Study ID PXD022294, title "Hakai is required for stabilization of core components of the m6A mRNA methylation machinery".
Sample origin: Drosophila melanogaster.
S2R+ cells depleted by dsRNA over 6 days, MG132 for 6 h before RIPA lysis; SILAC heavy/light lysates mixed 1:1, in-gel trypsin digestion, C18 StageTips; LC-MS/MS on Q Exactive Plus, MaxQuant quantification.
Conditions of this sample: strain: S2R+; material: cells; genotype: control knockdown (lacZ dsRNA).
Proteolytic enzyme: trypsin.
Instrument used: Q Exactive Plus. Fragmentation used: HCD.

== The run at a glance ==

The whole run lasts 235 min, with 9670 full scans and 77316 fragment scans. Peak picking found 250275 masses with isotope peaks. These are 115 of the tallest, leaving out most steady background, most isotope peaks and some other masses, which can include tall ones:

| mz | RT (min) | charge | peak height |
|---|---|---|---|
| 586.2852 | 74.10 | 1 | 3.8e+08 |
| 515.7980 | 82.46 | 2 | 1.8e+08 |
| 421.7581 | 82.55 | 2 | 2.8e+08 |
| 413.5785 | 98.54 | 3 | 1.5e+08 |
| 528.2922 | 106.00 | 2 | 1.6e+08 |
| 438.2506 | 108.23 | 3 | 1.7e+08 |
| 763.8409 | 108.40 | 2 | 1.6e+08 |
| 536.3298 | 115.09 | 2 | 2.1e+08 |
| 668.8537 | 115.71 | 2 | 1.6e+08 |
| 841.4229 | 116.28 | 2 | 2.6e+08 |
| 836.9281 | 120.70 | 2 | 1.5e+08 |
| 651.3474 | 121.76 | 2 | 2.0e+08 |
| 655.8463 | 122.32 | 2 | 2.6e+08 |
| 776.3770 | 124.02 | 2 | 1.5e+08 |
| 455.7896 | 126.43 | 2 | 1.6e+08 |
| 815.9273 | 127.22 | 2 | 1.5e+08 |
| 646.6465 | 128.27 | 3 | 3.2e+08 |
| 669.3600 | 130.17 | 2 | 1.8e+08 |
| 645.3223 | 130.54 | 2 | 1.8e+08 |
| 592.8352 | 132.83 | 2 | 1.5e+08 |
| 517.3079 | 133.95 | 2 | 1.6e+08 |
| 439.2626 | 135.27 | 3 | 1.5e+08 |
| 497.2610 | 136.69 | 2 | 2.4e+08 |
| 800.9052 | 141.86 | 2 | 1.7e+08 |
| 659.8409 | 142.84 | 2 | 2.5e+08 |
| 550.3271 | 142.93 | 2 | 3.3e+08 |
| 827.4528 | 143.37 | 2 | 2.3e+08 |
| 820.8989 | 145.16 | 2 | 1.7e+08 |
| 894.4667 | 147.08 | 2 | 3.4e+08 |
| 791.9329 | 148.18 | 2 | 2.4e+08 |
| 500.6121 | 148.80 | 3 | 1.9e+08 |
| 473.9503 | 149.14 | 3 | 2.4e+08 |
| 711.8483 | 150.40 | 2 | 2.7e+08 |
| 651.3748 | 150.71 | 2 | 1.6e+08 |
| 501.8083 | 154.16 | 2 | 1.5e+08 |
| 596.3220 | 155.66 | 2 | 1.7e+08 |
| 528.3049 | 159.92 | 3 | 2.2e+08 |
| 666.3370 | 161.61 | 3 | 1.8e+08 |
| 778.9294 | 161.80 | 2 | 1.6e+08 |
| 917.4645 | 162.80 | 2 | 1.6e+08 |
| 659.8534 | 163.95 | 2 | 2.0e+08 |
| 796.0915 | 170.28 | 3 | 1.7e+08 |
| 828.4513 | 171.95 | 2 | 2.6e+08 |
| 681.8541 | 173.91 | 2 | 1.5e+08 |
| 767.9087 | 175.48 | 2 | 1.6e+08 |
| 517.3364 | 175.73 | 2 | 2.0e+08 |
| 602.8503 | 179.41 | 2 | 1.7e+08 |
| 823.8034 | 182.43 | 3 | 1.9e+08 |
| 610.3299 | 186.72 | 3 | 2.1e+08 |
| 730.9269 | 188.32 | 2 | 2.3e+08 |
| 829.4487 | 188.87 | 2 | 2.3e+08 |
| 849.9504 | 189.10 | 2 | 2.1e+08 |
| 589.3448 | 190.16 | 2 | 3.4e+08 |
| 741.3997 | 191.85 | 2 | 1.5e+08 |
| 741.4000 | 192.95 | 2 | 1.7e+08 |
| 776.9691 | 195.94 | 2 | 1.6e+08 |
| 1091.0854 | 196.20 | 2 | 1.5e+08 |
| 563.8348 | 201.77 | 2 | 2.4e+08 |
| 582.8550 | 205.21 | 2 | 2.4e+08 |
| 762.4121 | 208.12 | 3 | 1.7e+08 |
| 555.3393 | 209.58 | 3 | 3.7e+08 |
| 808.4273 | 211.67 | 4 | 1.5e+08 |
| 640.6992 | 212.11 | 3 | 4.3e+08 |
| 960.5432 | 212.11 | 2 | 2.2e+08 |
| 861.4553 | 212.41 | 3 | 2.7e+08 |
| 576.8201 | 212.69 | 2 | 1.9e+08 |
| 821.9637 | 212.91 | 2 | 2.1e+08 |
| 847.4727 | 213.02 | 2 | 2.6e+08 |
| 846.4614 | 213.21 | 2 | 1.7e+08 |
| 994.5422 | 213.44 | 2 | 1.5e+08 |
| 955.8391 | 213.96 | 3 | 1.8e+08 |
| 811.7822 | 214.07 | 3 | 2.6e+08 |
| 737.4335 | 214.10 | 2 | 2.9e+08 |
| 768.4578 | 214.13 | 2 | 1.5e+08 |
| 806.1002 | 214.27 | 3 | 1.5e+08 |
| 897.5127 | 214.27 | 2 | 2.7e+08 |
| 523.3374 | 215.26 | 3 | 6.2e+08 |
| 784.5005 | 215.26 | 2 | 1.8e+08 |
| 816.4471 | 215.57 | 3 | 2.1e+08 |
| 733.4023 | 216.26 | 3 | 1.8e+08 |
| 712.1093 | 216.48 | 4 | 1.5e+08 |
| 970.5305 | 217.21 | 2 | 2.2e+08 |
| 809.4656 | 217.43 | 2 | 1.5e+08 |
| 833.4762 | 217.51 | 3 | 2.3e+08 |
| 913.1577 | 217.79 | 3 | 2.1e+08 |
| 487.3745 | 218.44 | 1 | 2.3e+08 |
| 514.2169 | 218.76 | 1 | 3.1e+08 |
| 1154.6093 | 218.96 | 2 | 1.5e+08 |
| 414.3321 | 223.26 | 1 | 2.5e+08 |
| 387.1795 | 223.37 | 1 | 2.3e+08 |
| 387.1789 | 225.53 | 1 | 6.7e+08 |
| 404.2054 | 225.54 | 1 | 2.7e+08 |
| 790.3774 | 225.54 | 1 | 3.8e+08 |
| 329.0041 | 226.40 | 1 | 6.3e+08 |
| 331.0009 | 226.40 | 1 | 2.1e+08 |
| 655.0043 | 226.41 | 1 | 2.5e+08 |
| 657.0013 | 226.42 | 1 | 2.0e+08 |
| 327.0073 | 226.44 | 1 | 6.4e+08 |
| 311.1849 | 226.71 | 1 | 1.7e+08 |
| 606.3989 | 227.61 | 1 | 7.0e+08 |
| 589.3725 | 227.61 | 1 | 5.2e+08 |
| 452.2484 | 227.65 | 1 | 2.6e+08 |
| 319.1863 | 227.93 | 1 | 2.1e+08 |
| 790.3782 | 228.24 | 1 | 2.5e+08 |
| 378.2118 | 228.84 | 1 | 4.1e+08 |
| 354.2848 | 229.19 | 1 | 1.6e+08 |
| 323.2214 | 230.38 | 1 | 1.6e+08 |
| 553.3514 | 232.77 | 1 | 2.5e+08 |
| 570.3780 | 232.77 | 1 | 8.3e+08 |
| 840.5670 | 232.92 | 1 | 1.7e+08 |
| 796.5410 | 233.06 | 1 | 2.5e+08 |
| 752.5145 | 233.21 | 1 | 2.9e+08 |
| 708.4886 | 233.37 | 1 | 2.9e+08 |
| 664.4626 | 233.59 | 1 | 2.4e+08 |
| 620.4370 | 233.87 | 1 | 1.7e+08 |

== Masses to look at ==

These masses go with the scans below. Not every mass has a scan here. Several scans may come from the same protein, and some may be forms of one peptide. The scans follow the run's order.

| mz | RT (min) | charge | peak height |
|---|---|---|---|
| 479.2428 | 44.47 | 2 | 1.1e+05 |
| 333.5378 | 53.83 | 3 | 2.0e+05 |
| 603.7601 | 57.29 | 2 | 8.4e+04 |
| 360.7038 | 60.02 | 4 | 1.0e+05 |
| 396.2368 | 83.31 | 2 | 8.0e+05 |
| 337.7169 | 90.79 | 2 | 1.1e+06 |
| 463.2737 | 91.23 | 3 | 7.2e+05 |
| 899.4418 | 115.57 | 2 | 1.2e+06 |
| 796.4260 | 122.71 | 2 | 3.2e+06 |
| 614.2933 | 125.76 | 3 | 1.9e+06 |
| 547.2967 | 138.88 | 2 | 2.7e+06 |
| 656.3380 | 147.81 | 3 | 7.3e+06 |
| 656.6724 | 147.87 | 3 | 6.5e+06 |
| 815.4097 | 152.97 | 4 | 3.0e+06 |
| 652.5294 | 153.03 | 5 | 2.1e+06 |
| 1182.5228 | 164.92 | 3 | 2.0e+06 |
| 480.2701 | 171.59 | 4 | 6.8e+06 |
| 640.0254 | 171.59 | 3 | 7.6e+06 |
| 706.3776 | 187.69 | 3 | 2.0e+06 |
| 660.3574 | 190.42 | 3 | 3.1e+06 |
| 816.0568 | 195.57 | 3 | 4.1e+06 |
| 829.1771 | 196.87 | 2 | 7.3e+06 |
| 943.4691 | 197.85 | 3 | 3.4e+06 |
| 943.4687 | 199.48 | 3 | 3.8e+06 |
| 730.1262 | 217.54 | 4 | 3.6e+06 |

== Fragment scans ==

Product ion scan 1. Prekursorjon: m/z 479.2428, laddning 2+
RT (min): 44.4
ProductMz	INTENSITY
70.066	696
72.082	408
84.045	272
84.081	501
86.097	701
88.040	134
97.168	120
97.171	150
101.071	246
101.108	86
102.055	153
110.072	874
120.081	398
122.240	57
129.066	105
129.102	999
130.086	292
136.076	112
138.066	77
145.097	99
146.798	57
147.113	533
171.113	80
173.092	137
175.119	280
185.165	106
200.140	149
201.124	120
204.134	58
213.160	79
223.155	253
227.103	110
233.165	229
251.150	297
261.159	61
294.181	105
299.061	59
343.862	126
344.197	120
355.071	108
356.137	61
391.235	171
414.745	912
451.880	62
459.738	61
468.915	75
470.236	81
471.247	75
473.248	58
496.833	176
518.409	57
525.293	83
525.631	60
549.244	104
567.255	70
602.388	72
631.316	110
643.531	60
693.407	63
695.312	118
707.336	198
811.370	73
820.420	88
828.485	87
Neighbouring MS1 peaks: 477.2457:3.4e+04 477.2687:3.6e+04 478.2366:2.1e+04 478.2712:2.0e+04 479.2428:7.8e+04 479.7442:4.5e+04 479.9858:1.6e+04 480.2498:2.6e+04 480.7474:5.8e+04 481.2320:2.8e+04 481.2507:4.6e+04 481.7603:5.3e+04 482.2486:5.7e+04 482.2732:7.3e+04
Peptide candidates:
#1 HIPQDGYK (outside chance)
From: UBX domain-containing protein 7 (CG8892-RC, C8VV52), if the peptide is right
Fragment ions: y_1-18 at 129.102, imm H at 110.072, imm L/I at 86.097, imm P at 70.066, y_1 at 147.113, imm K-17 at 84.081, b_2 at 251.150, y_1-17 at 130.086, imm Q-17 at 84.045, a_2 at 223.155, imm Q at 101.071, y_6 at 707.336, imm D at 88.040, imm Y at 136.076, y_7 at 820.420, imm K at 101.108, parent-18^2 at 470.236, b_7 at 811.370

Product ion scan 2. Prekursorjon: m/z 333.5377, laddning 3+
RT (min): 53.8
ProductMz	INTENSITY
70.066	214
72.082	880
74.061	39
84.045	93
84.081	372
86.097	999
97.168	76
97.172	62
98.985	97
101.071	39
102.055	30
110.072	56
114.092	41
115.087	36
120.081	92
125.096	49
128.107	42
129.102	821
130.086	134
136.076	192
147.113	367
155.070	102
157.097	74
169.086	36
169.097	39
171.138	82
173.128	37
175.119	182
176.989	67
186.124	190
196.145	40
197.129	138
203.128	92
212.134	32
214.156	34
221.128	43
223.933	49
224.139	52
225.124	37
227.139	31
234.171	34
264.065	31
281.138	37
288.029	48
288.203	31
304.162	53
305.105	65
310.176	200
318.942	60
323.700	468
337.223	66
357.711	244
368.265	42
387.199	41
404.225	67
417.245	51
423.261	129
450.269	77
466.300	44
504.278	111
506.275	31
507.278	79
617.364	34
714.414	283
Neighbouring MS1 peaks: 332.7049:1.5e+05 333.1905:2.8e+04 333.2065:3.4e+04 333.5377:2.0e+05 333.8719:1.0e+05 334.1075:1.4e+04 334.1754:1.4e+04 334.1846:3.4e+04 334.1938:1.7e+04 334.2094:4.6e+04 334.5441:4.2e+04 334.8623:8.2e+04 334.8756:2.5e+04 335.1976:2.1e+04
Peptide candidates:
#1 VGKPLSIER (secure)
From: Vacuolar protein sorting-associated protein 18 homolog (dor, Q24314)
Fragment ions: imm L/I at 86.097, imm V at 72.082, a_2 at 129.102, imm K-17 at 84.081, y_6 at 714.414, y_6^2 at 357.711, imm P at 70.066, int(GK) at 186.124, y_1 at 175.119, y_4 at 504.278, imm E-18 at 84.045, y_8^2 at 450.269, b_2 at 157.097, y_2 at 304.162, y_3 at 417.245, y_5 at 617.364, imm E at 102.055

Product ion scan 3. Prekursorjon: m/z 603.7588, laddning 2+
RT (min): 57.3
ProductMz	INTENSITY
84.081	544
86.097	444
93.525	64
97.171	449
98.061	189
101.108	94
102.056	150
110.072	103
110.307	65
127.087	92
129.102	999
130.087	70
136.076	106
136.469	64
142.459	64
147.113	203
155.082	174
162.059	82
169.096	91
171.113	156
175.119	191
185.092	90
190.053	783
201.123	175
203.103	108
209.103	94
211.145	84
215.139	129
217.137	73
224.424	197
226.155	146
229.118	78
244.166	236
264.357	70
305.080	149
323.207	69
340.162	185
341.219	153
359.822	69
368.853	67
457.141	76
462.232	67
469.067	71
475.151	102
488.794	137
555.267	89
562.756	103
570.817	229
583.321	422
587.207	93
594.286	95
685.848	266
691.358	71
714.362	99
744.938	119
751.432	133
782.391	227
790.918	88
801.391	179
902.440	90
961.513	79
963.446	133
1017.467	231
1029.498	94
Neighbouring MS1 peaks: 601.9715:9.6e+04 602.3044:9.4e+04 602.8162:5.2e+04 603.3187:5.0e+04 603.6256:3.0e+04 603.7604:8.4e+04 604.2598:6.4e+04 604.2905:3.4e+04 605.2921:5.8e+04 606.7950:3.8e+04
Peptide candidates:
#1 [Acetyl]-M[Oxidation]DTSMPNQPK (secure)
From: Vacuolar protein sorting-associated protein 18 homolog (dor, Q24314)
Fragment ions: y_1-18 at 129.102, b_1 at 190.053, imm K-17 at 84.081, y_5 at 583.321, y_2 at 244.166, y_9 at 1017.467, y_1 at 147.113, int(PNQ) at 340.162, y_7 at 801.391, b_2 at 305.080, y_2-18 at 226.155, b_4-18 at 475.151, y_6 at 714.362, imm K at 101.108, y_8 at 902.440, a_1 at 162.059, y_1-17 at 130.087

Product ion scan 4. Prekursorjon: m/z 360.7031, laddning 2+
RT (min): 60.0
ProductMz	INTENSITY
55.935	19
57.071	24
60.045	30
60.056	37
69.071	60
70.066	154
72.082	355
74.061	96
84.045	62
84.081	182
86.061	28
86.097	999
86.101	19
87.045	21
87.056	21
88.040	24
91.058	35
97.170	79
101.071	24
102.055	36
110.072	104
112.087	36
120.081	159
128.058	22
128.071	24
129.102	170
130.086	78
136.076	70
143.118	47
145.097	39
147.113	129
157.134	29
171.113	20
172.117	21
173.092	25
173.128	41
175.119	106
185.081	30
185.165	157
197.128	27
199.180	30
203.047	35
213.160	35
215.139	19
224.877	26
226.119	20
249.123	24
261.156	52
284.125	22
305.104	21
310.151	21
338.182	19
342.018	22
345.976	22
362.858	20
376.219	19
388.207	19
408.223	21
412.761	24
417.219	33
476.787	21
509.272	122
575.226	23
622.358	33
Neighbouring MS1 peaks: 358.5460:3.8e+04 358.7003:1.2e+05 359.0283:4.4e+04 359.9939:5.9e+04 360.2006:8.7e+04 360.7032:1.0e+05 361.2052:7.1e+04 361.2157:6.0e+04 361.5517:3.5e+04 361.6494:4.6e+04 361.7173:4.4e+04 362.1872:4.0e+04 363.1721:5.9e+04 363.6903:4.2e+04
Peptide candidates: unidentified

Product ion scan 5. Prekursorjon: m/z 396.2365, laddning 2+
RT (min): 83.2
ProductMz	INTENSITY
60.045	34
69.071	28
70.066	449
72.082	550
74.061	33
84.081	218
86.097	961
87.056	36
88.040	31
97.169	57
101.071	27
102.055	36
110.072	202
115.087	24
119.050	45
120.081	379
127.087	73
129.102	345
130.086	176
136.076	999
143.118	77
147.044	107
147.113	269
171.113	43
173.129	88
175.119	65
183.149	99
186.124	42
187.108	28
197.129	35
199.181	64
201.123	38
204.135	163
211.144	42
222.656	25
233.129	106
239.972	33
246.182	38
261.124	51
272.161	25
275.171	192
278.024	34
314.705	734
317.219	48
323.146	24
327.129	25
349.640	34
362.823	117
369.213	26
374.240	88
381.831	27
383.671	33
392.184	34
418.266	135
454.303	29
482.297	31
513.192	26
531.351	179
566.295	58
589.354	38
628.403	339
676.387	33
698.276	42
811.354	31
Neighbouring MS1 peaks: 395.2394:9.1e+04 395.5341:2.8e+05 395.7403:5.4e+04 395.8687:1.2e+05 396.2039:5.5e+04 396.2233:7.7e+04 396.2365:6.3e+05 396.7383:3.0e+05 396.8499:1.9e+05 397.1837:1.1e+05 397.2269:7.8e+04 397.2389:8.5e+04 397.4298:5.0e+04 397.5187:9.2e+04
Peptide candidates:
#1 YPITGLK (favoured)
#2 YPITLGK (outside chance)
From: Vacuolar protein sorting-associated protein 18 homolog (dor, Q24314), if the peptide is right
Fragment ions (top candidate): imm Y at 136.076, imm L/I at 86.097, y_6^2 at 314.705, imm P at 70.066, y_1-18 at 129.102, y_6 at 628.403, y_1 at 147.113, imm K-17 at 84.081, y_5 at 531.351, y_1-17 at 130.086, y_4 at 418.266, a_2 at 233.129, int(PI-28) at 183.149, int(GL-28) at 143.118, b_2 at 261.124, y_3 at 317.219, int(GL) at 171.113, int(PI) at 211.144, y_4-17^2 at 201.123, imm T at 74.061, int(PITGL) at 482.297, int(PITG) at 369.213, int(ITG) at 272.161
Looks chimeric with: FC[Nethylmaleimide]HANIVAGK, 3+, precursor 395.53. Ions: y_2 at 204.135, y_3 at 275.171, y_4 at 374.240, b_3 at 513.192, b_5 at 698.276, b_6 at 811.354

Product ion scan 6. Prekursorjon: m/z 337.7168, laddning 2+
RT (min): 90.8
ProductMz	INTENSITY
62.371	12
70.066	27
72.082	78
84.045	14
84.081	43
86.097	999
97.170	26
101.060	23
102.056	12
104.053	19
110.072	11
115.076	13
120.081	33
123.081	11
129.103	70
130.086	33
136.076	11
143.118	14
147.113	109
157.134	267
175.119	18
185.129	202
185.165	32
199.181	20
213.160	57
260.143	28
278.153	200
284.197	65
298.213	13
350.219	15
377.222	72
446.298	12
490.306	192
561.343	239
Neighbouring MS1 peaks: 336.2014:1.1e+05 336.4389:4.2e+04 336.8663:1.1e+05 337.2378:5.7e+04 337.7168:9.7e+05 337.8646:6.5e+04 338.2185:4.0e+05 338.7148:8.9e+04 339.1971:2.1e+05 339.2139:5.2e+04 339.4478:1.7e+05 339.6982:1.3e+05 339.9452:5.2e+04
Peptide candidates: unidentified

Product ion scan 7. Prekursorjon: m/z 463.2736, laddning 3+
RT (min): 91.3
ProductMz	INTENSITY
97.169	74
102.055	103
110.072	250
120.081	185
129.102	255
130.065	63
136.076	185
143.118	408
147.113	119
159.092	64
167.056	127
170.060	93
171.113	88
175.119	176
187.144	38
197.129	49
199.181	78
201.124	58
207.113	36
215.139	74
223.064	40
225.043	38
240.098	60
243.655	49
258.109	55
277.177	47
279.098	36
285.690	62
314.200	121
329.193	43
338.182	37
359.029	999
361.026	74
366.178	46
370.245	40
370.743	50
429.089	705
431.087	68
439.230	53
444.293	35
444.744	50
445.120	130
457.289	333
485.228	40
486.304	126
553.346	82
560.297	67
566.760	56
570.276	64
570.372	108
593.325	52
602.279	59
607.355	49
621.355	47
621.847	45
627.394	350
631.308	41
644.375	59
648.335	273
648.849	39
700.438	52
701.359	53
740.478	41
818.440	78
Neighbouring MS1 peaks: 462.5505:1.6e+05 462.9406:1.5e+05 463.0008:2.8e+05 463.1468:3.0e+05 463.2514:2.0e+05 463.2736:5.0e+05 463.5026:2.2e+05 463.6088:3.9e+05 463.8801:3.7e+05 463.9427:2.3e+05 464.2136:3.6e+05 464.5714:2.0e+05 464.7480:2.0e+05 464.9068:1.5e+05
Peptide candidates:
#1 KQLYDLGLGRPK (secure)
From: Vacuolar protein sorting-associated protein 18 homolog (dor, Q24314)
Fragment ions: y_6 at 627.394, y_4 at 457.289, b_5 at 648.335, y_1-18 at 129.102, imm Y at 136.076, y_6^2 at 314.200, y_1 at 147.113, y_5 at 570.372, y_5-17 at 553.346, b_7 at 818.440, y_5^2 at 285.690, y_7^2 at 370.743, b_11^2 at 621.355, y_5-17^2 at 277.177, y_11-17^2 at 621.847, y_7 at 740.478, b_5-17 at 631.308, b_3 at 370.245

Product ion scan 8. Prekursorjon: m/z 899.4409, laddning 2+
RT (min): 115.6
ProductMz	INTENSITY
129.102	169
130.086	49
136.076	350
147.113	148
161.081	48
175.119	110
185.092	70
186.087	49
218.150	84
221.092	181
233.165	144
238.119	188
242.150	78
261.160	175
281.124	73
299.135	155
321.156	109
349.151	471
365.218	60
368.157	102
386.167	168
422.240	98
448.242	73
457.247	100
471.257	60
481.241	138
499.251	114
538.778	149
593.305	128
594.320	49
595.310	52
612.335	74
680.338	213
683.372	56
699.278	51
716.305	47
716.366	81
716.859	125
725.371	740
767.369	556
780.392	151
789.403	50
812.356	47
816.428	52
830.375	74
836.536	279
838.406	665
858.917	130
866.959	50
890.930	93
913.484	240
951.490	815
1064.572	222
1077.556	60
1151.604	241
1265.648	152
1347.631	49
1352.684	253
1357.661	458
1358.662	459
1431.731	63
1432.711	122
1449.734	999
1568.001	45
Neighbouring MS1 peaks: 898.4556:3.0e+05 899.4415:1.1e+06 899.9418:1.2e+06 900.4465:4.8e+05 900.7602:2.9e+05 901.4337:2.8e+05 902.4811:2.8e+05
Peptide candidates:
#1 YGQPSNSILASSGNGFAK (secure)
From: Troponin C-akin-1 protein (Tina-1, Q9W0Y1)
Fragment ions: y_15 at 1449.734, y_10 at 951.490, y_15^2 at 725.371, y_9 at 838.406, y_8 at 767.369, b_3 at 349.151, imm Y at 136.076, y_14 at 1352.684, y_12 at 1151.604, y_11 at 1064.572, y_7 at 680.338, b_2 at 221.092, y_1-18 at 129.102, int(PSNS) at 386.167, int(PSN) at 299.135, y_13 at 1265.648, y_16-18^2 at 780.392, y_1 at 147.113, y_6 at 593.305, y_15-17^2 at 716.859, y_15-17 at 1432.711, int(PSNSI) at 499.251, a_3 at 321.156, y_4 at 422.240, parent-17^2 at 890.930, y_2 at 218.150, y_15-18^2 at 716.366, int(PSNSIL) at 612.335, b_8-17 at 830.375, int(PSN-18) at 281.124, int(PS) at 185.092, y_15-18 at 1431.731, y_3 at 365.218, y_16^2 at 789.403, int(GQ) at 186.087, y_1-17 at 130.086, b_7-18 at 716.305

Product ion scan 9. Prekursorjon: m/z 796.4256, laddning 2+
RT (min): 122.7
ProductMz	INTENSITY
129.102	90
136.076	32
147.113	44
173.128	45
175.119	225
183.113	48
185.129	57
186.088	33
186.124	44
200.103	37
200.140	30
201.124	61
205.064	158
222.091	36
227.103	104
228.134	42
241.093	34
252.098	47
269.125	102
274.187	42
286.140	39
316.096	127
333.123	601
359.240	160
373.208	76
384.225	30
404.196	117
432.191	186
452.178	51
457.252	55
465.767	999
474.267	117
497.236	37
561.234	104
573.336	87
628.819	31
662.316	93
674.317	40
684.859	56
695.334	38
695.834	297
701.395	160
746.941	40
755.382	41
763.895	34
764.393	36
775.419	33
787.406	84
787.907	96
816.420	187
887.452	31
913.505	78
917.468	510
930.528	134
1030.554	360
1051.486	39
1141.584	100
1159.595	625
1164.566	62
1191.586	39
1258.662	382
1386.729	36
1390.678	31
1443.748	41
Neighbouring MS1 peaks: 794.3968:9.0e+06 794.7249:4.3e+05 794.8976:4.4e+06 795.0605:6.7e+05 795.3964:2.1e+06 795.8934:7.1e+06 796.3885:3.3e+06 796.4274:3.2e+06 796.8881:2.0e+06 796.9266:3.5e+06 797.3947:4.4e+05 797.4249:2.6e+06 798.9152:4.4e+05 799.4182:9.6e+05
Peptide candidates: no peptide assigned

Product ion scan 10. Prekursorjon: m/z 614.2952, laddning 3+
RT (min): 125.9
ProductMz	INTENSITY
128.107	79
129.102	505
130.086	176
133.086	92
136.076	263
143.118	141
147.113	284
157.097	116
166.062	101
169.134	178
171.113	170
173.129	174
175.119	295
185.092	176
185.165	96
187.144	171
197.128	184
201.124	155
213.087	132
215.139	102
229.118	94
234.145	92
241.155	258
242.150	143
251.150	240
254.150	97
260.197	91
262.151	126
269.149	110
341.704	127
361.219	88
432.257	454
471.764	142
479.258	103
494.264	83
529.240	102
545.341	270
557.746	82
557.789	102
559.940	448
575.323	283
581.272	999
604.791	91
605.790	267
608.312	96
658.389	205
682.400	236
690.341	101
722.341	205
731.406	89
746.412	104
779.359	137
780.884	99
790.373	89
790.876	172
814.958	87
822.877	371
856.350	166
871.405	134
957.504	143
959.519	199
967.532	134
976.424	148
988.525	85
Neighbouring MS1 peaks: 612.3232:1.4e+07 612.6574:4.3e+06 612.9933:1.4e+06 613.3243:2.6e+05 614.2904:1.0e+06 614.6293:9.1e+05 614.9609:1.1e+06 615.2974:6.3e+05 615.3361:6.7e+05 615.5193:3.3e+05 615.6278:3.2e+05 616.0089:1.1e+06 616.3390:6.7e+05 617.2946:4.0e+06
Peptide candidates:
#1 VPSNC[Nethylmaleimide]TGDLM[Oxidation]HLAVSR (secure)
From: Vacuolar protein sorting-associated protein 18 homolog (dor, Q24314)
Fragment ions: y_15^3 at 581.272, y_4 at 432.257, y_14^2 at 822.877, y_1 at 175.119, y_5 at 545.341, y_6 at 682.400, y_12^2 at 722.341, b_2 at 197.128, a_2 at 169.134, y_14-64^2 at 790.876, y_8^2 at 471.764, y_13^2 at 779.359, y_15^2 at 871.405, y_6^2 at 341.704, y_2 at 262.151, y_10^2 at 557.789, y_12-64^2 at 690.341, y_11^2 at 608.312, b_14^2 at 790.373, y_3 at 361.219

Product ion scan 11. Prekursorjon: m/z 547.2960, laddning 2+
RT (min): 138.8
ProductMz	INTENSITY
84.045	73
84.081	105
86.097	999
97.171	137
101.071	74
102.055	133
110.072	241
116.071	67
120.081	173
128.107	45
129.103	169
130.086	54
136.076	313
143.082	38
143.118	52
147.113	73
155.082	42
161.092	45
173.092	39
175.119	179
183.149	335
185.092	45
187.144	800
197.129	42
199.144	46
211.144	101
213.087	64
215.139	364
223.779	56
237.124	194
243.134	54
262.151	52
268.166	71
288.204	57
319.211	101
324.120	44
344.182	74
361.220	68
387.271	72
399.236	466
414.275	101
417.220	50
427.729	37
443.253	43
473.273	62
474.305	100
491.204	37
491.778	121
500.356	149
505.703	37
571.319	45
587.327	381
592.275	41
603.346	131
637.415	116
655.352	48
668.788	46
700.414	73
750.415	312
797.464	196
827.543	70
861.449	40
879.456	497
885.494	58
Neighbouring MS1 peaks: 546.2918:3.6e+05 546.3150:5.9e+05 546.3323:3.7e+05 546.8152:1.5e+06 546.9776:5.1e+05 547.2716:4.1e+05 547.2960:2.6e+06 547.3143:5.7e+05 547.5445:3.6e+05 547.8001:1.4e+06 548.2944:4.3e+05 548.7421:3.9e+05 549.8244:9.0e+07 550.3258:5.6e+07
Peptide candidates:
#1 TLEFELVSR (secure)
From: Non-canonical poly(A) RNA polymerase protein Trf4-1 (Trf4-1, Q7KVS9)
Fragment ions: imm L/I at 86.097, a_2 at 187.144, y_7 at 879.456, b_2 at 215.139, y_6 at 750.415, y_1 at 175.119, imm F at 120.081, imm E at 102.055, y_5 at 603.346, y_4 at 474.305, b_3 at 344.182, imm E-18 at 84.045, y_3 at 361.220, int(LE) at 243.134, y_2 at 262.151, b_2-18 at 197.129, y_7-18 at 861.449

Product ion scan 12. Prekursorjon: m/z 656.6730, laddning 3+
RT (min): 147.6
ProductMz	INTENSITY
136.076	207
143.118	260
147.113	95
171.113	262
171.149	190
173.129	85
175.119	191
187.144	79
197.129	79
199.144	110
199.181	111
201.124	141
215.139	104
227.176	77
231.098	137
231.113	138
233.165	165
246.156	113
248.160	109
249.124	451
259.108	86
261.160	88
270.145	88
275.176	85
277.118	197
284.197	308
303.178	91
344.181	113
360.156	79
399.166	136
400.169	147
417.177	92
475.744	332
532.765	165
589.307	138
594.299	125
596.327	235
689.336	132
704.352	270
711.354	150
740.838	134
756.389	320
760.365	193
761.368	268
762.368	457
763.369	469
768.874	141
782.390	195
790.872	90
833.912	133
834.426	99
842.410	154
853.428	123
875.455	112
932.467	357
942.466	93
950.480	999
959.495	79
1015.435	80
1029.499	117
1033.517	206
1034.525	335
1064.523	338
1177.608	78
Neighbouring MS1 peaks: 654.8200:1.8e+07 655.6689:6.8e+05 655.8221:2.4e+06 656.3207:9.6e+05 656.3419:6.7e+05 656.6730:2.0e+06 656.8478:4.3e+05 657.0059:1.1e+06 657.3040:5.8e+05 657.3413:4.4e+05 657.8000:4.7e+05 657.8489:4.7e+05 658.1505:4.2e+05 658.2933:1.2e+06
Peptide candidates:
#1 GLIFETELNPAADGHVQR as its M+1 isotope (secure)
From: Vacuolar protein sorting-associated protein 18 homolog (dor, Q24314)
Fragment ions: y_9 at 950.480, int(FE-28) at 249.124, y_9-18 at 932.467, y_10 at 1064.523, y_9^2 at 475.744, b_3 at 284.197, y_13^2 at 704.352, b_2 at 171.113, a_2 at 143.118, y_5 at 596.327, int(FE) at 277.118, y_7 at 782.390, y_14-17^2 at 760.365, y_1 at 175.119, int(IF-28) at 233.165, y_10^2 at 532.765, y_15^2 at 842.410, y_6 at 711.354, y_14^2 at 768.874, y_11^2 at 589.307, int(ET) at 231.098, y_8 at 853.428, int(TEL) at 344.181, int(LI-28) at 199.181, y_2 at 303.178, int(IF) at 261.160, int(FE-18) at 259.108, y_11 at 1177.608, int(LI) at 227.176

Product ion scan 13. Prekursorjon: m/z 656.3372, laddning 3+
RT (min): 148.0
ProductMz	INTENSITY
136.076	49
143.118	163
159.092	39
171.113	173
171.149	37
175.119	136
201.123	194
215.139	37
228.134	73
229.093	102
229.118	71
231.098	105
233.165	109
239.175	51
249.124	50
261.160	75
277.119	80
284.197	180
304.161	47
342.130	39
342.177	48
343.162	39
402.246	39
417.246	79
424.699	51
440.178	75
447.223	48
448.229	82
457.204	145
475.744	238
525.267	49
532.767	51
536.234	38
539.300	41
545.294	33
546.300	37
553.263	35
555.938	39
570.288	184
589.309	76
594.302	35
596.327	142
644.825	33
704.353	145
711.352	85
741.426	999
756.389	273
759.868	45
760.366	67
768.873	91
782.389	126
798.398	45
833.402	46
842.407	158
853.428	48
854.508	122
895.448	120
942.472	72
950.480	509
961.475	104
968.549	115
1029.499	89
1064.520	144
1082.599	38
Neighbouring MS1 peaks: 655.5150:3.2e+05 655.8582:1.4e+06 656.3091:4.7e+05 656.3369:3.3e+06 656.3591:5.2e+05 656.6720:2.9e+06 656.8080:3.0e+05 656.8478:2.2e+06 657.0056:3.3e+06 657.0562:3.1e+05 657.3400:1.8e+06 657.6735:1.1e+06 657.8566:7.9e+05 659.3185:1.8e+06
Peptide candidates:
#1 GLIFETELNPAADGHVQR (secure)
From: Vacuolar protein sorting-associated protein 18 homolog (dor, Q24314)
Fragment ions: y_9 at 950.480, y_9^2 at 475.744, b_3 at 284.197, b_2 at 171.113, a_2 at 143.118, y_15^2 at 842.407, y_13^2 at 704.353, y_10 at 1064.520, y_5 at 596.327, y_1 at 175.119, y_7 at 782.389, y_14^2 at 768.873, y_6 at 711.352, y_11^2 at 589.309, y_14-17^2 at 760.366, y_10^2 at 532.767, y_8 at 853.428, y_15-18^2 at 833.402, y_14-18^2 at 759.868, y_4 at 539.300, y_3 at 402.246, y_12-18^2 at 644.825

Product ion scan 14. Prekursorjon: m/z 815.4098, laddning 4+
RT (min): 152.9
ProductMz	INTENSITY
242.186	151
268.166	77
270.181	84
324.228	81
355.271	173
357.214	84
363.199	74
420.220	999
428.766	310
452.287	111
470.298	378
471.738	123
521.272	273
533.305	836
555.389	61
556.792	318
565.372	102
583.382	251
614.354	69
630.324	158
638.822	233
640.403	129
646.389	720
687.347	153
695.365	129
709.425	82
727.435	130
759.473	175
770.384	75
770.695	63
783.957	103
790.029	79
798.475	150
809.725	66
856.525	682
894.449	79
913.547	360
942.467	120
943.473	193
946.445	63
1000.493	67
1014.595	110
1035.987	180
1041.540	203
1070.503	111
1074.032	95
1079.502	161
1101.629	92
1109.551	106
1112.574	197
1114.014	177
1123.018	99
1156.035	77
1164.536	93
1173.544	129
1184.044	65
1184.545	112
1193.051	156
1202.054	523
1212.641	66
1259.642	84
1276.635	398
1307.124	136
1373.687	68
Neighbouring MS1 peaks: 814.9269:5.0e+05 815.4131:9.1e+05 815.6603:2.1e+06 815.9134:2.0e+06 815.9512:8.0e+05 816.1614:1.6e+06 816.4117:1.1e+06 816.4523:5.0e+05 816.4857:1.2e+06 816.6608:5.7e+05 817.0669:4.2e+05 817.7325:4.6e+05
Peptide candidates:
#1 FKDHEITAVAFNPYHGNESSTGPILLGTSR (secure)
From: Vacuolar protein sorting-associated protein 18 homolog (dor, Q24314)
Fragment ions: y_4 at 420.220, y_5 at 533.305, y_6 at 646.389, y_8 at 856.525, b_22^2 at 1202.054, y_9 at 913.547, b_10^2 at 556.792, y_8^2 at 428.766, b_9^2 at 521.272, b_9 at 1041.540, b_10 at 1112.574, y_18^2 at 943.473, b_18^2 at 1035.987, b_20-18^2 at 1114.014, y_7 at 759.473, b_19^2 at 1079.502, b_11^2 at 630.324, b_22-18^2 at 1193.051, b_12^2 at 687.347, b_24^2 at 1307.124, b_21^2 at 1173.544, b_8^2 at 471.738, b_8 at 942.467, b_19-18^2 at 1070.503, y_10 at 1014.595, y_21^2 at 1109.551, b_20^2 at 1123.018, y_20^2 at 1074.032, b_21-18^2 at 1164.536, y_11 at 1101.629, b_11 at 1259.642, int(PIL) at 324.228, int(GPI) at 268.166, b_6 at 770.384, y_3 at 363.199, b_12 at 1373.687, y_19^2 at 1000.493

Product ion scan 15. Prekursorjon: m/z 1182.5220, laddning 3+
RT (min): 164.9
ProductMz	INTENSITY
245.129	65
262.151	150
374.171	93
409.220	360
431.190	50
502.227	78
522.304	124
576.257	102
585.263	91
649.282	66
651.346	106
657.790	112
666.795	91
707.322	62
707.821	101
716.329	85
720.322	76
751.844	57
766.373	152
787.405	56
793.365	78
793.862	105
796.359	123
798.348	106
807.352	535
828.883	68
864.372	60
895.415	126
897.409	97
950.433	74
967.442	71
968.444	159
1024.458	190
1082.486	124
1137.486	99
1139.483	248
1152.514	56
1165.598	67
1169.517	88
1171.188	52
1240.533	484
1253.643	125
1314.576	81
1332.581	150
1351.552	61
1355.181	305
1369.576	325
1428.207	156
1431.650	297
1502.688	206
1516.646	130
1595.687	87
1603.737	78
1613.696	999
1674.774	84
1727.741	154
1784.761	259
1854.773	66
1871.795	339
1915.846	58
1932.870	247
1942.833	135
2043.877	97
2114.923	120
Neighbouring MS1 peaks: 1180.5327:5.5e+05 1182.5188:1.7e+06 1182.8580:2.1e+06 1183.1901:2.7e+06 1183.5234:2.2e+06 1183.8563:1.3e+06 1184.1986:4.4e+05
Peptide candidates:
#1 IEHNSSGATANSYVATASGNPFETDEEDEIFSR (secure)
From: Vacuolar protein sorting-associated protein 18 homolog (dor, Q24314)
Fragment ions: y_13 at 1613.696, y_13^2 at 807.352, y_10 at 1240.533, y_3 at 409.220, y_16 at 1871.795, y_11 at 1369.576, b_14 at 1431.650, y_15 at 1784.761, y_9 at 1139.483, b_20 at 1932.870, b_15 at 1502.688, y_8 at 1024.458, b_10 at 968.444, y_14 at 1727.741, y_6 at 766.373, y_2 at 262.151, b_13 at 1332.581, y_17 at 1942.833, y_12 at 1516.646, y_7 at 895.415, b_11 at 1082.486, y_4 at 522.304, b_8 at 796.359, y_19 at 2114.923, b_13-18^2 at 657.790, y_5 at 651.346, y_13-18^2 at 798.348, b_16-17^2 at 793.862, b_12-18^2 at 576.257, b_14-17^2 at 707.821, b_9 at 897.409, y_18 at 2043.877, int(PFE) at 374.171, b_12^2 at 585.263, b_13^2 at 666.795, b_12 at 1169.517, y_13-18 at 1595.687, b_14^2 at 716.329, b_17 at 1674.774, b_13-18 at 1314.576, b_16-18^2 at 793.365, b_16 at 1603.737, b_10-18 at 950.433, b_17-18^2 at 828.883, y_16-17 at 1854.773, int(PF) at 245.129, y_14^2 at 864.372, b_20-17 at 1915.846, b_15^2 at 751.844

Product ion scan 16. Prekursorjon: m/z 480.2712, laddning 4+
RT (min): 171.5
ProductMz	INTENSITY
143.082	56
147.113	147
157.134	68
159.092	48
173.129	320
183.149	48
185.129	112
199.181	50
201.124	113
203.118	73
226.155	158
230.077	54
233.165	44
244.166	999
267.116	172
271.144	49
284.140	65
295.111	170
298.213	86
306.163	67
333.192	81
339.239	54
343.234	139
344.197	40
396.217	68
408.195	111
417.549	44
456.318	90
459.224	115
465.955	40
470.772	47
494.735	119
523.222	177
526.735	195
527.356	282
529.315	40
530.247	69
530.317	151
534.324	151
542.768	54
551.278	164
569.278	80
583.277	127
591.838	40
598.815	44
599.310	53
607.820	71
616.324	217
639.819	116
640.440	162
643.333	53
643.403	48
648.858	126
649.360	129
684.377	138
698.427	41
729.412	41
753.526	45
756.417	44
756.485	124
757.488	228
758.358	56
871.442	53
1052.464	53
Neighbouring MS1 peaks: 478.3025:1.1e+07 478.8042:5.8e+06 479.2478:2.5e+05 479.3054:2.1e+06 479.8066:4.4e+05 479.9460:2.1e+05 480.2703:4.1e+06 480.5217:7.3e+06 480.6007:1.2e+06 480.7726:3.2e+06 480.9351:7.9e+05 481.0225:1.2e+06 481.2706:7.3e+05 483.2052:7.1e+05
Peptide candidates:
#1 M[Oxidation]FLDPTGHHIIIALVPK (secure)
From: Vacuolar protein sorting-associated protein 18 homolog (dor, Q24314)
Fragment ions: y_2 at 244.166, y_5 at 527.356, b_9^2 at 526.735, b_4 at 523.222, a_2 at 267.116, b_2 at 295.111, y_6 at 640.440, y_2-18 at 226.155, y_1 at 147.113, y_3 at 343.234, b_10^2 at 583.277, b_11^2 at 639.819, b_4-64 at 459.224, int(IA) at 185.129, b_3 at 408.195, y_4 at 456.318, int(IIA) at 298.213, int(PTGHH) at 530.247, int(IA-28) at 157.134, int(PTGHHI) at 643.333, b_9 at 1052.464, y_7 at 753.526, y_13^2 at 698.427, y_13^3 at 465.955, b_3-64 at 344.197

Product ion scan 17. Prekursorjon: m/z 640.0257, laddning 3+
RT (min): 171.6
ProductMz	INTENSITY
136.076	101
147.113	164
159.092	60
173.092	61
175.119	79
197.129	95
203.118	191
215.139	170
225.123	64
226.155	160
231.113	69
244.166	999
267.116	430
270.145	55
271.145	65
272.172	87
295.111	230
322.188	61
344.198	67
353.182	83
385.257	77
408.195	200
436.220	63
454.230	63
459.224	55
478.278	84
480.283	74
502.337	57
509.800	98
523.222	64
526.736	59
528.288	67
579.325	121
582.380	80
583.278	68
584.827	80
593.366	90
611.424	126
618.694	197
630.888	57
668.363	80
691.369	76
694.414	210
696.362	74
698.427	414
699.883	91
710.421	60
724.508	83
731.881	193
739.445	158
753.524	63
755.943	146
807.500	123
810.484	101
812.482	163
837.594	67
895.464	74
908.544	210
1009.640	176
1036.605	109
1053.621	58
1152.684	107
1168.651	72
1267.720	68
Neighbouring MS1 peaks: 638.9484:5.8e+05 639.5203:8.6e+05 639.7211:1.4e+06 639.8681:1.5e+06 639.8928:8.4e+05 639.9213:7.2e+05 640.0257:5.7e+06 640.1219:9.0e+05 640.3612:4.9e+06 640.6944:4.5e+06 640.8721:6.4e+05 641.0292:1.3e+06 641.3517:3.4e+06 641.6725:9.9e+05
The same neutral mass as scan 16, at another charge and at about the same time. The peaks in common include scan 16's b_3, b_4, b_9^2, b_10^2, y_1, y_2, y_7 and y_13^2.
Peptide candidates:
#1 M[Oxidation]FLDPTGHHIIIALVPK (secure)
From: Vacuolar protein sorting-associated protein 18 homolog (dor, Q24314)
Fragment ions: y_2 at 244.166, a_2 at 267.116, y_13^2 at 698.427, b_2 at 295.111, b_3 at 408.195, parent-64^3 at 618.694, b_13^2 at 731.881, y_1 at 147.113, y_15^2 at 812.482, y_2-18 at 226.155, y_14^2 at 755.943, int(VP) at 197.129, b_12^2 at 696.362, b_2-64 at 231.113, b_10^2 at 583.278, b_3-64 at 344.198, b_4 at 523.222, y_7 at 753.524, b_9^2 at 526.736, y_9^2 at 502.337, b_4-64 at 459.224
Looks chimeric with: ELQTLTLSFVK, 2+, precursor 639.87. Ions: y_4 at 480.283, y_5 at 593.366, y_6 at 694.414, y_7 at 807.500, y_8 at 908.544, y_9 at 1036.605

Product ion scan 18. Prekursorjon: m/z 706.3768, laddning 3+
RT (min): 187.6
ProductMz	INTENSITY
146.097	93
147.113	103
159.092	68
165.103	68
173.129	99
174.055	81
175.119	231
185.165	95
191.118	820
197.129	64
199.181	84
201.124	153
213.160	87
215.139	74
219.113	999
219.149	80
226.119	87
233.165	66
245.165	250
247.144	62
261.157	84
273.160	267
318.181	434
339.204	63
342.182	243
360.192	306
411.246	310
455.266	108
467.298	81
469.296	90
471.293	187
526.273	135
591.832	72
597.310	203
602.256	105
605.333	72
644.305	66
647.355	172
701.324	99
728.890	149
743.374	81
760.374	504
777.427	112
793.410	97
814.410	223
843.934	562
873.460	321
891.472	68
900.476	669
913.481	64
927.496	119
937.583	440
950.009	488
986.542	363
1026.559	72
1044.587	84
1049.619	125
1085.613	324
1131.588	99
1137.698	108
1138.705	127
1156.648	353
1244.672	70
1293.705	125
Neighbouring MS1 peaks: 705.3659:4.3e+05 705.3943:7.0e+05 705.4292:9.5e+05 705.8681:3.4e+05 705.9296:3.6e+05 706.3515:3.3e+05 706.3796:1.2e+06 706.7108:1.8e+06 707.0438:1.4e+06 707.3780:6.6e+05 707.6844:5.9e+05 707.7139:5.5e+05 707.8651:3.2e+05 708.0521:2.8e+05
Peptide candidates:
#1 AFVLTEYHAVLLYADHVR (secure)
From: Vacuolar protein sorting-associated protein 18 homolog (dor, Q24314)
Fragment ions: b_2 at 219.113, a_2 at 191.118, y_15^2 at 900.476, y_14^2 at 843.934, y_6 at 760.374, y_16^2 at 950.009, b_3 at 318.181, y_8 at 986.542, y_10 at 1156.648, y_9 at 1085.613, y_7 at 873.460, y_3 at 411.246, y_1 at 175.119, y_5 at 597.310, y_11^2 at 647.355, y_12^2 at 728.890, y_4 at 526.273, y_11 at 1293.705, b_10 at 1131.588, y_13^2 at 793.410, int(VL-28) at 185.165, int(VL) at 213.160, int(FV-28) at 219.149, int(LT) at 215.139, b_11 at 1244.672, y_15-18^2 at 891.472, int(LT-18) at 197.129, int(FV) at 247.144

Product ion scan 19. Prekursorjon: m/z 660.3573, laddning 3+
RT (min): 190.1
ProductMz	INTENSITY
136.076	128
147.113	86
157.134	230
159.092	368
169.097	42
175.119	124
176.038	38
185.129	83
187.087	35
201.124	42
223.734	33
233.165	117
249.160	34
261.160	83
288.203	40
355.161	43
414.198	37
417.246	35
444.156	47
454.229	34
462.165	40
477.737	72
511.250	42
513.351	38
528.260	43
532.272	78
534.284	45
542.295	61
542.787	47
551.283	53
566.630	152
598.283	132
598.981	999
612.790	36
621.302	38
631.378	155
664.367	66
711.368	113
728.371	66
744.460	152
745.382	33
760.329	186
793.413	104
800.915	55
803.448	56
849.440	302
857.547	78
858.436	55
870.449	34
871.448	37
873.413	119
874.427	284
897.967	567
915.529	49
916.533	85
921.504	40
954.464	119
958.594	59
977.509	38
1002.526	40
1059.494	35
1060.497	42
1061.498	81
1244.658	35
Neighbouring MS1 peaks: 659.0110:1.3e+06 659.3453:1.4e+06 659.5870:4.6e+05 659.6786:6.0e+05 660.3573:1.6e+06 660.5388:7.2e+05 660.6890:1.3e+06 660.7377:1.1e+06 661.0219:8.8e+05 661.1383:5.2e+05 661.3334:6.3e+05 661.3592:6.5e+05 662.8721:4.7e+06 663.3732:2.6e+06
Peptide candidates:
#1 AIPPGEAVLEKYLSGSGYK (secure)
From: Vacuolar protein sorting-associated protein 18 homolog (dor, Q24314)
Fragment ions: y_17^3 at 598.981, y_17^2 at 897.967, y_16^2 at 849.440, y_8 at 874.427, a_2 at 157.134, y_16^3 at 566.630, y_6 at 598.283, imm Y at 136.076, y_7 at 711.368, y_1 at 147.113, b_2 at 185.129, y_15^2 at 800.915, int(PPGEAV) at 551.283, int(PGEA) at 355.161, y_5 at 511.250, y_9 at 1002.526, y_11 at 1244.658, y_4 at 454.229

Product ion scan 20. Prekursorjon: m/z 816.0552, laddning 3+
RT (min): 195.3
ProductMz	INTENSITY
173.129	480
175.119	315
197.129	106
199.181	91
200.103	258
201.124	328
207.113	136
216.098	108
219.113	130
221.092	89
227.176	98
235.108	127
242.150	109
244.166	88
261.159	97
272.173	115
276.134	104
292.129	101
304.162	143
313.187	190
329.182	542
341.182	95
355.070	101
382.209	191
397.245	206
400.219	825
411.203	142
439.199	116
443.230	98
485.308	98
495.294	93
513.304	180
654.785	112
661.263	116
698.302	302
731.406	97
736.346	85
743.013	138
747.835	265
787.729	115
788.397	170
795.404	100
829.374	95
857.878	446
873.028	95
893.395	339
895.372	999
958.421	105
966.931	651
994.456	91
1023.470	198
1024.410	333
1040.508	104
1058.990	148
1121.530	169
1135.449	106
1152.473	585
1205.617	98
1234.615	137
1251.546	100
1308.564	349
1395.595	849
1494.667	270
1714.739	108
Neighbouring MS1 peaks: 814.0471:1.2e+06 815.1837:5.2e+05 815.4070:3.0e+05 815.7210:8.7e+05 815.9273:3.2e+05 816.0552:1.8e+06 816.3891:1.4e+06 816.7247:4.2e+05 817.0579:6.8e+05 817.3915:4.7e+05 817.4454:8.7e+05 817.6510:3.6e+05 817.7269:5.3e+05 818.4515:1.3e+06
Peptide candidates:
#1 SLQAIFAGYVSGVQEPHC[Nethylmaleimide]EER as its M+1 isotope (secure)
From: Vacuolar protein sorting-associated protein 18 homolog (dor, Q24314)
Fragment ions: y_6 at 895.372, y_11 at 1395.595, b_4 at 400.219, y_16^2 at 966.931, y_8 at 1152.473, b_3 at 329.182, a_2 at 173.129, y_14^2 at 857.878, y_10 at 1308.564, y_15^2 at 893.395, y_7 at 1024.410, b_2 at 201.124, y_1 at 175.119, y_11^2 at 698.302, y_12 at 1494.667, y_12^2 at 747.835, int(QA) at 200.103, y_17^2 at 1023.470, b_4-18 at 382.209, int(LQA) at 313.187, b_5 at 513.304, y_18^2 at 1058.990, y_2 at 304.162, int(FA) at 219.113, y_4 at 661.263, int(FAGY) at 439.199, y_10^2 at 654.785, int(LQ) at 242.150, y_14 at 1714.739, y_8-17 at 1135.449, y_16-17^2 at 958.421, int(FAG) at 276.134, int(AGY) at 292.129, y_9 at 1251.546, a_5 at 485.308, int(IF) at 261.159, b_7 at 731.406, y_13^2 at 829.374, b_5-18 at 495.294, int(GY) at 221.092

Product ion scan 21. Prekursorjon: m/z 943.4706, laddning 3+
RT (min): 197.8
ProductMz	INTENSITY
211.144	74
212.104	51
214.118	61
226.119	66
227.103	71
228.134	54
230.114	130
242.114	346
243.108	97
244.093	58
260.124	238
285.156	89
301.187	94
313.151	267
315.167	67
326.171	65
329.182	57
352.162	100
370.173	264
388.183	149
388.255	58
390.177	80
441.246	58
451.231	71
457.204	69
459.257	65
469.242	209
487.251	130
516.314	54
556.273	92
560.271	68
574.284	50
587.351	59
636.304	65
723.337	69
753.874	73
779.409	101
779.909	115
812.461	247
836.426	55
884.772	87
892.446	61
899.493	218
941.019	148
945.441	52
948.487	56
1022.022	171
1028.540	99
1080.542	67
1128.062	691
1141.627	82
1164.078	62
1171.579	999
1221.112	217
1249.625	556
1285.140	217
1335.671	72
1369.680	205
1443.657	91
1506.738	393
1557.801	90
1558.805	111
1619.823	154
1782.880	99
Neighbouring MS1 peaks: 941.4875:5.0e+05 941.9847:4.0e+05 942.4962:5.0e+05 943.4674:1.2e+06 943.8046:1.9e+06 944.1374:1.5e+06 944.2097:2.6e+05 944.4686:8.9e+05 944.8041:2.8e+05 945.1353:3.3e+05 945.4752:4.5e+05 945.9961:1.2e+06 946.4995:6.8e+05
Peptide candidates:
#1 SATAGVSPDFLYIHC[Nethylmaleimide]LESPQAQQLK (secure)
From: Vacuolar protein sorting-associated protein 18 homolog (dor, Q24314)
Fragment ions: y_19^2 at 1171.579, y_18^2 at 1128.062, y_21^2 at 1249.625, y_12 at 1506.738, b_3-18 at 242.114, b_4-18 at 313.151, b_5-18 at 370.173, y_7 at 812.461, b_3 at 260.124, y_8 at 899.493, y_22^2 at 1285.140, y_20^2 at 1221.112, b_6-18 at 469.242, y_11 at 1369.680, y_16^2 at 1022.022, y_13 at 1619.823, b_5 at 388.183, b_6 at 487.251, int(TAG) at 230.114, y_9 at 1028.540, y_14 at 1782.880, b_7-18 at 556.273, y_10 at 1141.627, y_12^2 at 753.874, y_23^2 at 1335.671, int(AGVS) at 315.167, int(PQ) at 226.119, int(PDFLY) at 636.304, a_6 at 459.257, y_5 at 587.351, y_8-18^2 at 441.246, y_3 at 388.255, int(TAGV) at 329.182, y_15^2 at 948.487, int(AGV) at 228.134, y_4 at 516.314, int(TAG-18) at 212.104, b_7 at 574.284

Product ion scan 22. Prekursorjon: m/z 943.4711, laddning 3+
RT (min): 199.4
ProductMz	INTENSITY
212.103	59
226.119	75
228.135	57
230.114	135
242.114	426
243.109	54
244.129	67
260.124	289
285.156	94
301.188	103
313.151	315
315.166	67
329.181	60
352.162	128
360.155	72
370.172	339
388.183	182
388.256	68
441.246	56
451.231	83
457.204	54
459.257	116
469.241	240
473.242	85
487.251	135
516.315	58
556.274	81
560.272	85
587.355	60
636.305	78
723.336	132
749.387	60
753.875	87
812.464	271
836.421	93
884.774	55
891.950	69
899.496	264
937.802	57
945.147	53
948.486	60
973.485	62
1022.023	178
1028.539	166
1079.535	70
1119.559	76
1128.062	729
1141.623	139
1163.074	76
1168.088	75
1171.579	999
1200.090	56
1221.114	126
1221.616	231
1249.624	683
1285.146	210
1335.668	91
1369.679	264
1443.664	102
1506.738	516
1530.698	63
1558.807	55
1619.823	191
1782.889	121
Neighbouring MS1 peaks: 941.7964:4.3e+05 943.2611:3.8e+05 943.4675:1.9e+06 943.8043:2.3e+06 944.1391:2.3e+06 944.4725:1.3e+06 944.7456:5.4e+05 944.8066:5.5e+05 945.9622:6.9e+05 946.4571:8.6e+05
The same precursor as scan 21, but 2 min later. Recurring here: scan 21's y_15^2, y_16^2, y_18^2, y_19^2, y_20^2, y_21^2, y_22^2 and y_23^2.
Peptide candidates:
#1 SATAGVSPDFLYIHC[Nethylmaleimide]LESPQAQQLK (secure)
From: Vacuolar protein sorting-associated protein 18 homolog (dor, Q24314)
Fragment ions: y_19^2 at 1171.579, y_18^2 at 1128.062, y_21^2 at 1249.624, y_12 at 1506.738, b_3-18 at 242.114, b_5-18 at 370.172, b_4-18 at 313.151, b_3 at 260.124, y_7 at 812.464, y_8 at 899.496, y_11 at 1369.679, b_6-18 at 469.241, y_20^2 isotope at 1221.616, y_22^2 at 1285.146, y_13 at 1619.823, b_5 at 388.183, y_16^2 at 1022.023, y_9 at 1028.539, y_10 at 1141.623, int(TAG) at 230.114, b_6 at 487.251, y_20^2 at 1221.114, y_14 at 1782.889, a_6 at 459.257, y_23^2 at 1335.668, y_12^2 at 753.875, int(PDFL) at 473.242, b_7-18 at 556.274, int(PDFLY) at 636.305, y_19-17^2 at 1163.074, y_18-17^2 at 1119.559, int(PQ) at 226.119, int(PDF) at 360.155, y_17^2 at 1079.535, y_14^2 at 891.950, y_3 at 388.256, int(AGVS) at 315.166, int(ATA) at 244.129, y_15^2 at 948.486, int(PDFLYI) at 749.387, y_5 at 587.355, int(TAGV) at 329.181, int(TAG-18) at 212.103, y_4 at 516.315, int(AGV) at 228.135, parent-17^3 at 937.802, y_8-18^2 at 441.246

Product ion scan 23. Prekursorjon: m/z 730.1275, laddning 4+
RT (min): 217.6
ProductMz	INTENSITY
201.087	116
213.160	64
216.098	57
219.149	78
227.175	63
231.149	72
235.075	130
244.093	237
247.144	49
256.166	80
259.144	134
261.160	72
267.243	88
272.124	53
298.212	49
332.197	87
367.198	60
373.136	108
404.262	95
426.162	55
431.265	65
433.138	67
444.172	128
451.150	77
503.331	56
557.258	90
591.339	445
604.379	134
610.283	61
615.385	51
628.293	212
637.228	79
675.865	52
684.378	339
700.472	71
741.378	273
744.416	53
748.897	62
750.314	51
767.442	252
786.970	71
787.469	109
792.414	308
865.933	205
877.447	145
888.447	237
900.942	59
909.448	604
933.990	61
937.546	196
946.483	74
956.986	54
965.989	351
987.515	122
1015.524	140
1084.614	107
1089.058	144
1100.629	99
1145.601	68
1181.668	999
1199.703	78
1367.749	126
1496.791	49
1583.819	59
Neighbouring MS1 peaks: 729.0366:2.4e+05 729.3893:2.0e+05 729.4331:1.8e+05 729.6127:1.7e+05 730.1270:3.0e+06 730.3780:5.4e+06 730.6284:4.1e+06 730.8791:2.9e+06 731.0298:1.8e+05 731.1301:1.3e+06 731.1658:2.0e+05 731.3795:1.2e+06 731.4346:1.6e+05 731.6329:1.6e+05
Peptide candidates: not identified

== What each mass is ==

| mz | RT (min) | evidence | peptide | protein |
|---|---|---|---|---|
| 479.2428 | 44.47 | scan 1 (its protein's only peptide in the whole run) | HIPQDGYK (only a guess) | UBX domain-containing protein 7 (C8VV52), if the peptide is right (rests on one peptide) |
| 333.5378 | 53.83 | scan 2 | VGKPLSIER | dor |
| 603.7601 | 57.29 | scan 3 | [Acetyl]-M[Oxidation]DTSMPNQPK | dor |
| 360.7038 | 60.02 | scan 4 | no label | - |
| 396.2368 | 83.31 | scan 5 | YPITGLK (uncertain) | dor, if the peptide is right |
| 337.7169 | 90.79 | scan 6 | no label | - |
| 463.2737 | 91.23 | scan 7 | KQLYDLGLGRPK | dor |
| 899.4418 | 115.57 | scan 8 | YGQPSNSILASSGNGFAK | Tina-1 |
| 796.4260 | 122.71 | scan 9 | no label | - |
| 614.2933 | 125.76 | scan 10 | VPSNC[Nethylmaleimide]TGDLM[Oxidation]HLAVSR | dor |
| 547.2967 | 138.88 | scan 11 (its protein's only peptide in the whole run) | TLEFELVSR | Trf4-1 (rests on one peptide) |
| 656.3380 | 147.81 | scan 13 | GLIFETELNPAADGHVQR | dor |
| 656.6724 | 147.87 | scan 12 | GLIFETELNPAADGHVQR as its M+1 isotope | dor |
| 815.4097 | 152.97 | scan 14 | FKDHEITAVAFNPYHGNESSTGPILLGTSR | dor |
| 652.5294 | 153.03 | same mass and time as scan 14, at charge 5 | FKDHEITAVAFNPYHGNESSTGPILLGTSR | dor |
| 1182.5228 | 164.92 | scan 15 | IEHNSSGATANSYVATASGNPFETDEEDEIFSR | dor |
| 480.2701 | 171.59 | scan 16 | M[Oxidation]FLDPTGHHIIIALVPK | dor |
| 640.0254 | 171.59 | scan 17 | M[Oxidation]FLDPTGHHIIIALVPK | dor |
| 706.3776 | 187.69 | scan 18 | AFVLTEYHAVLLYADHVR | dor |
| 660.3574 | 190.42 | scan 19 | AIPPGEAVLEKYLSGSGYK | dor |
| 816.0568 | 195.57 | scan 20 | SLQAIFAGYVSGVQEPHC[Nethylmaleimide]EER as its M+1 isotope | dor |
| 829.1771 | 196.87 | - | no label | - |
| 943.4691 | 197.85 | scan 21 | SATAGVSPDFLYIHC[Nethylmaleimide]LESPQAQQLK | dor |
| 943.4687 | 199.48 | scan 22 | SATAGVSPDFLYIHC[Nethylmaleimide]LESPQAQQLK | dor |
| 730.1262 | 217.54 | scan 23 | no label | - |

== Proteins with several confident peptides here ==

- Scans 2, 3, 7, 10, 12, 13, 14, 15, 16, 17, 18, 19, 20, 21 and 22: 12 peptides of Vacuolar protein sorting-associated protein 18 homolog (dor, Q24314). These scans cover residues 1-10, 15-47, 54-69, 92-110, 114-155, 162-221, 261-281, 355-372 and 392-400 of its 1002 residues. Scan 5 may belong here too.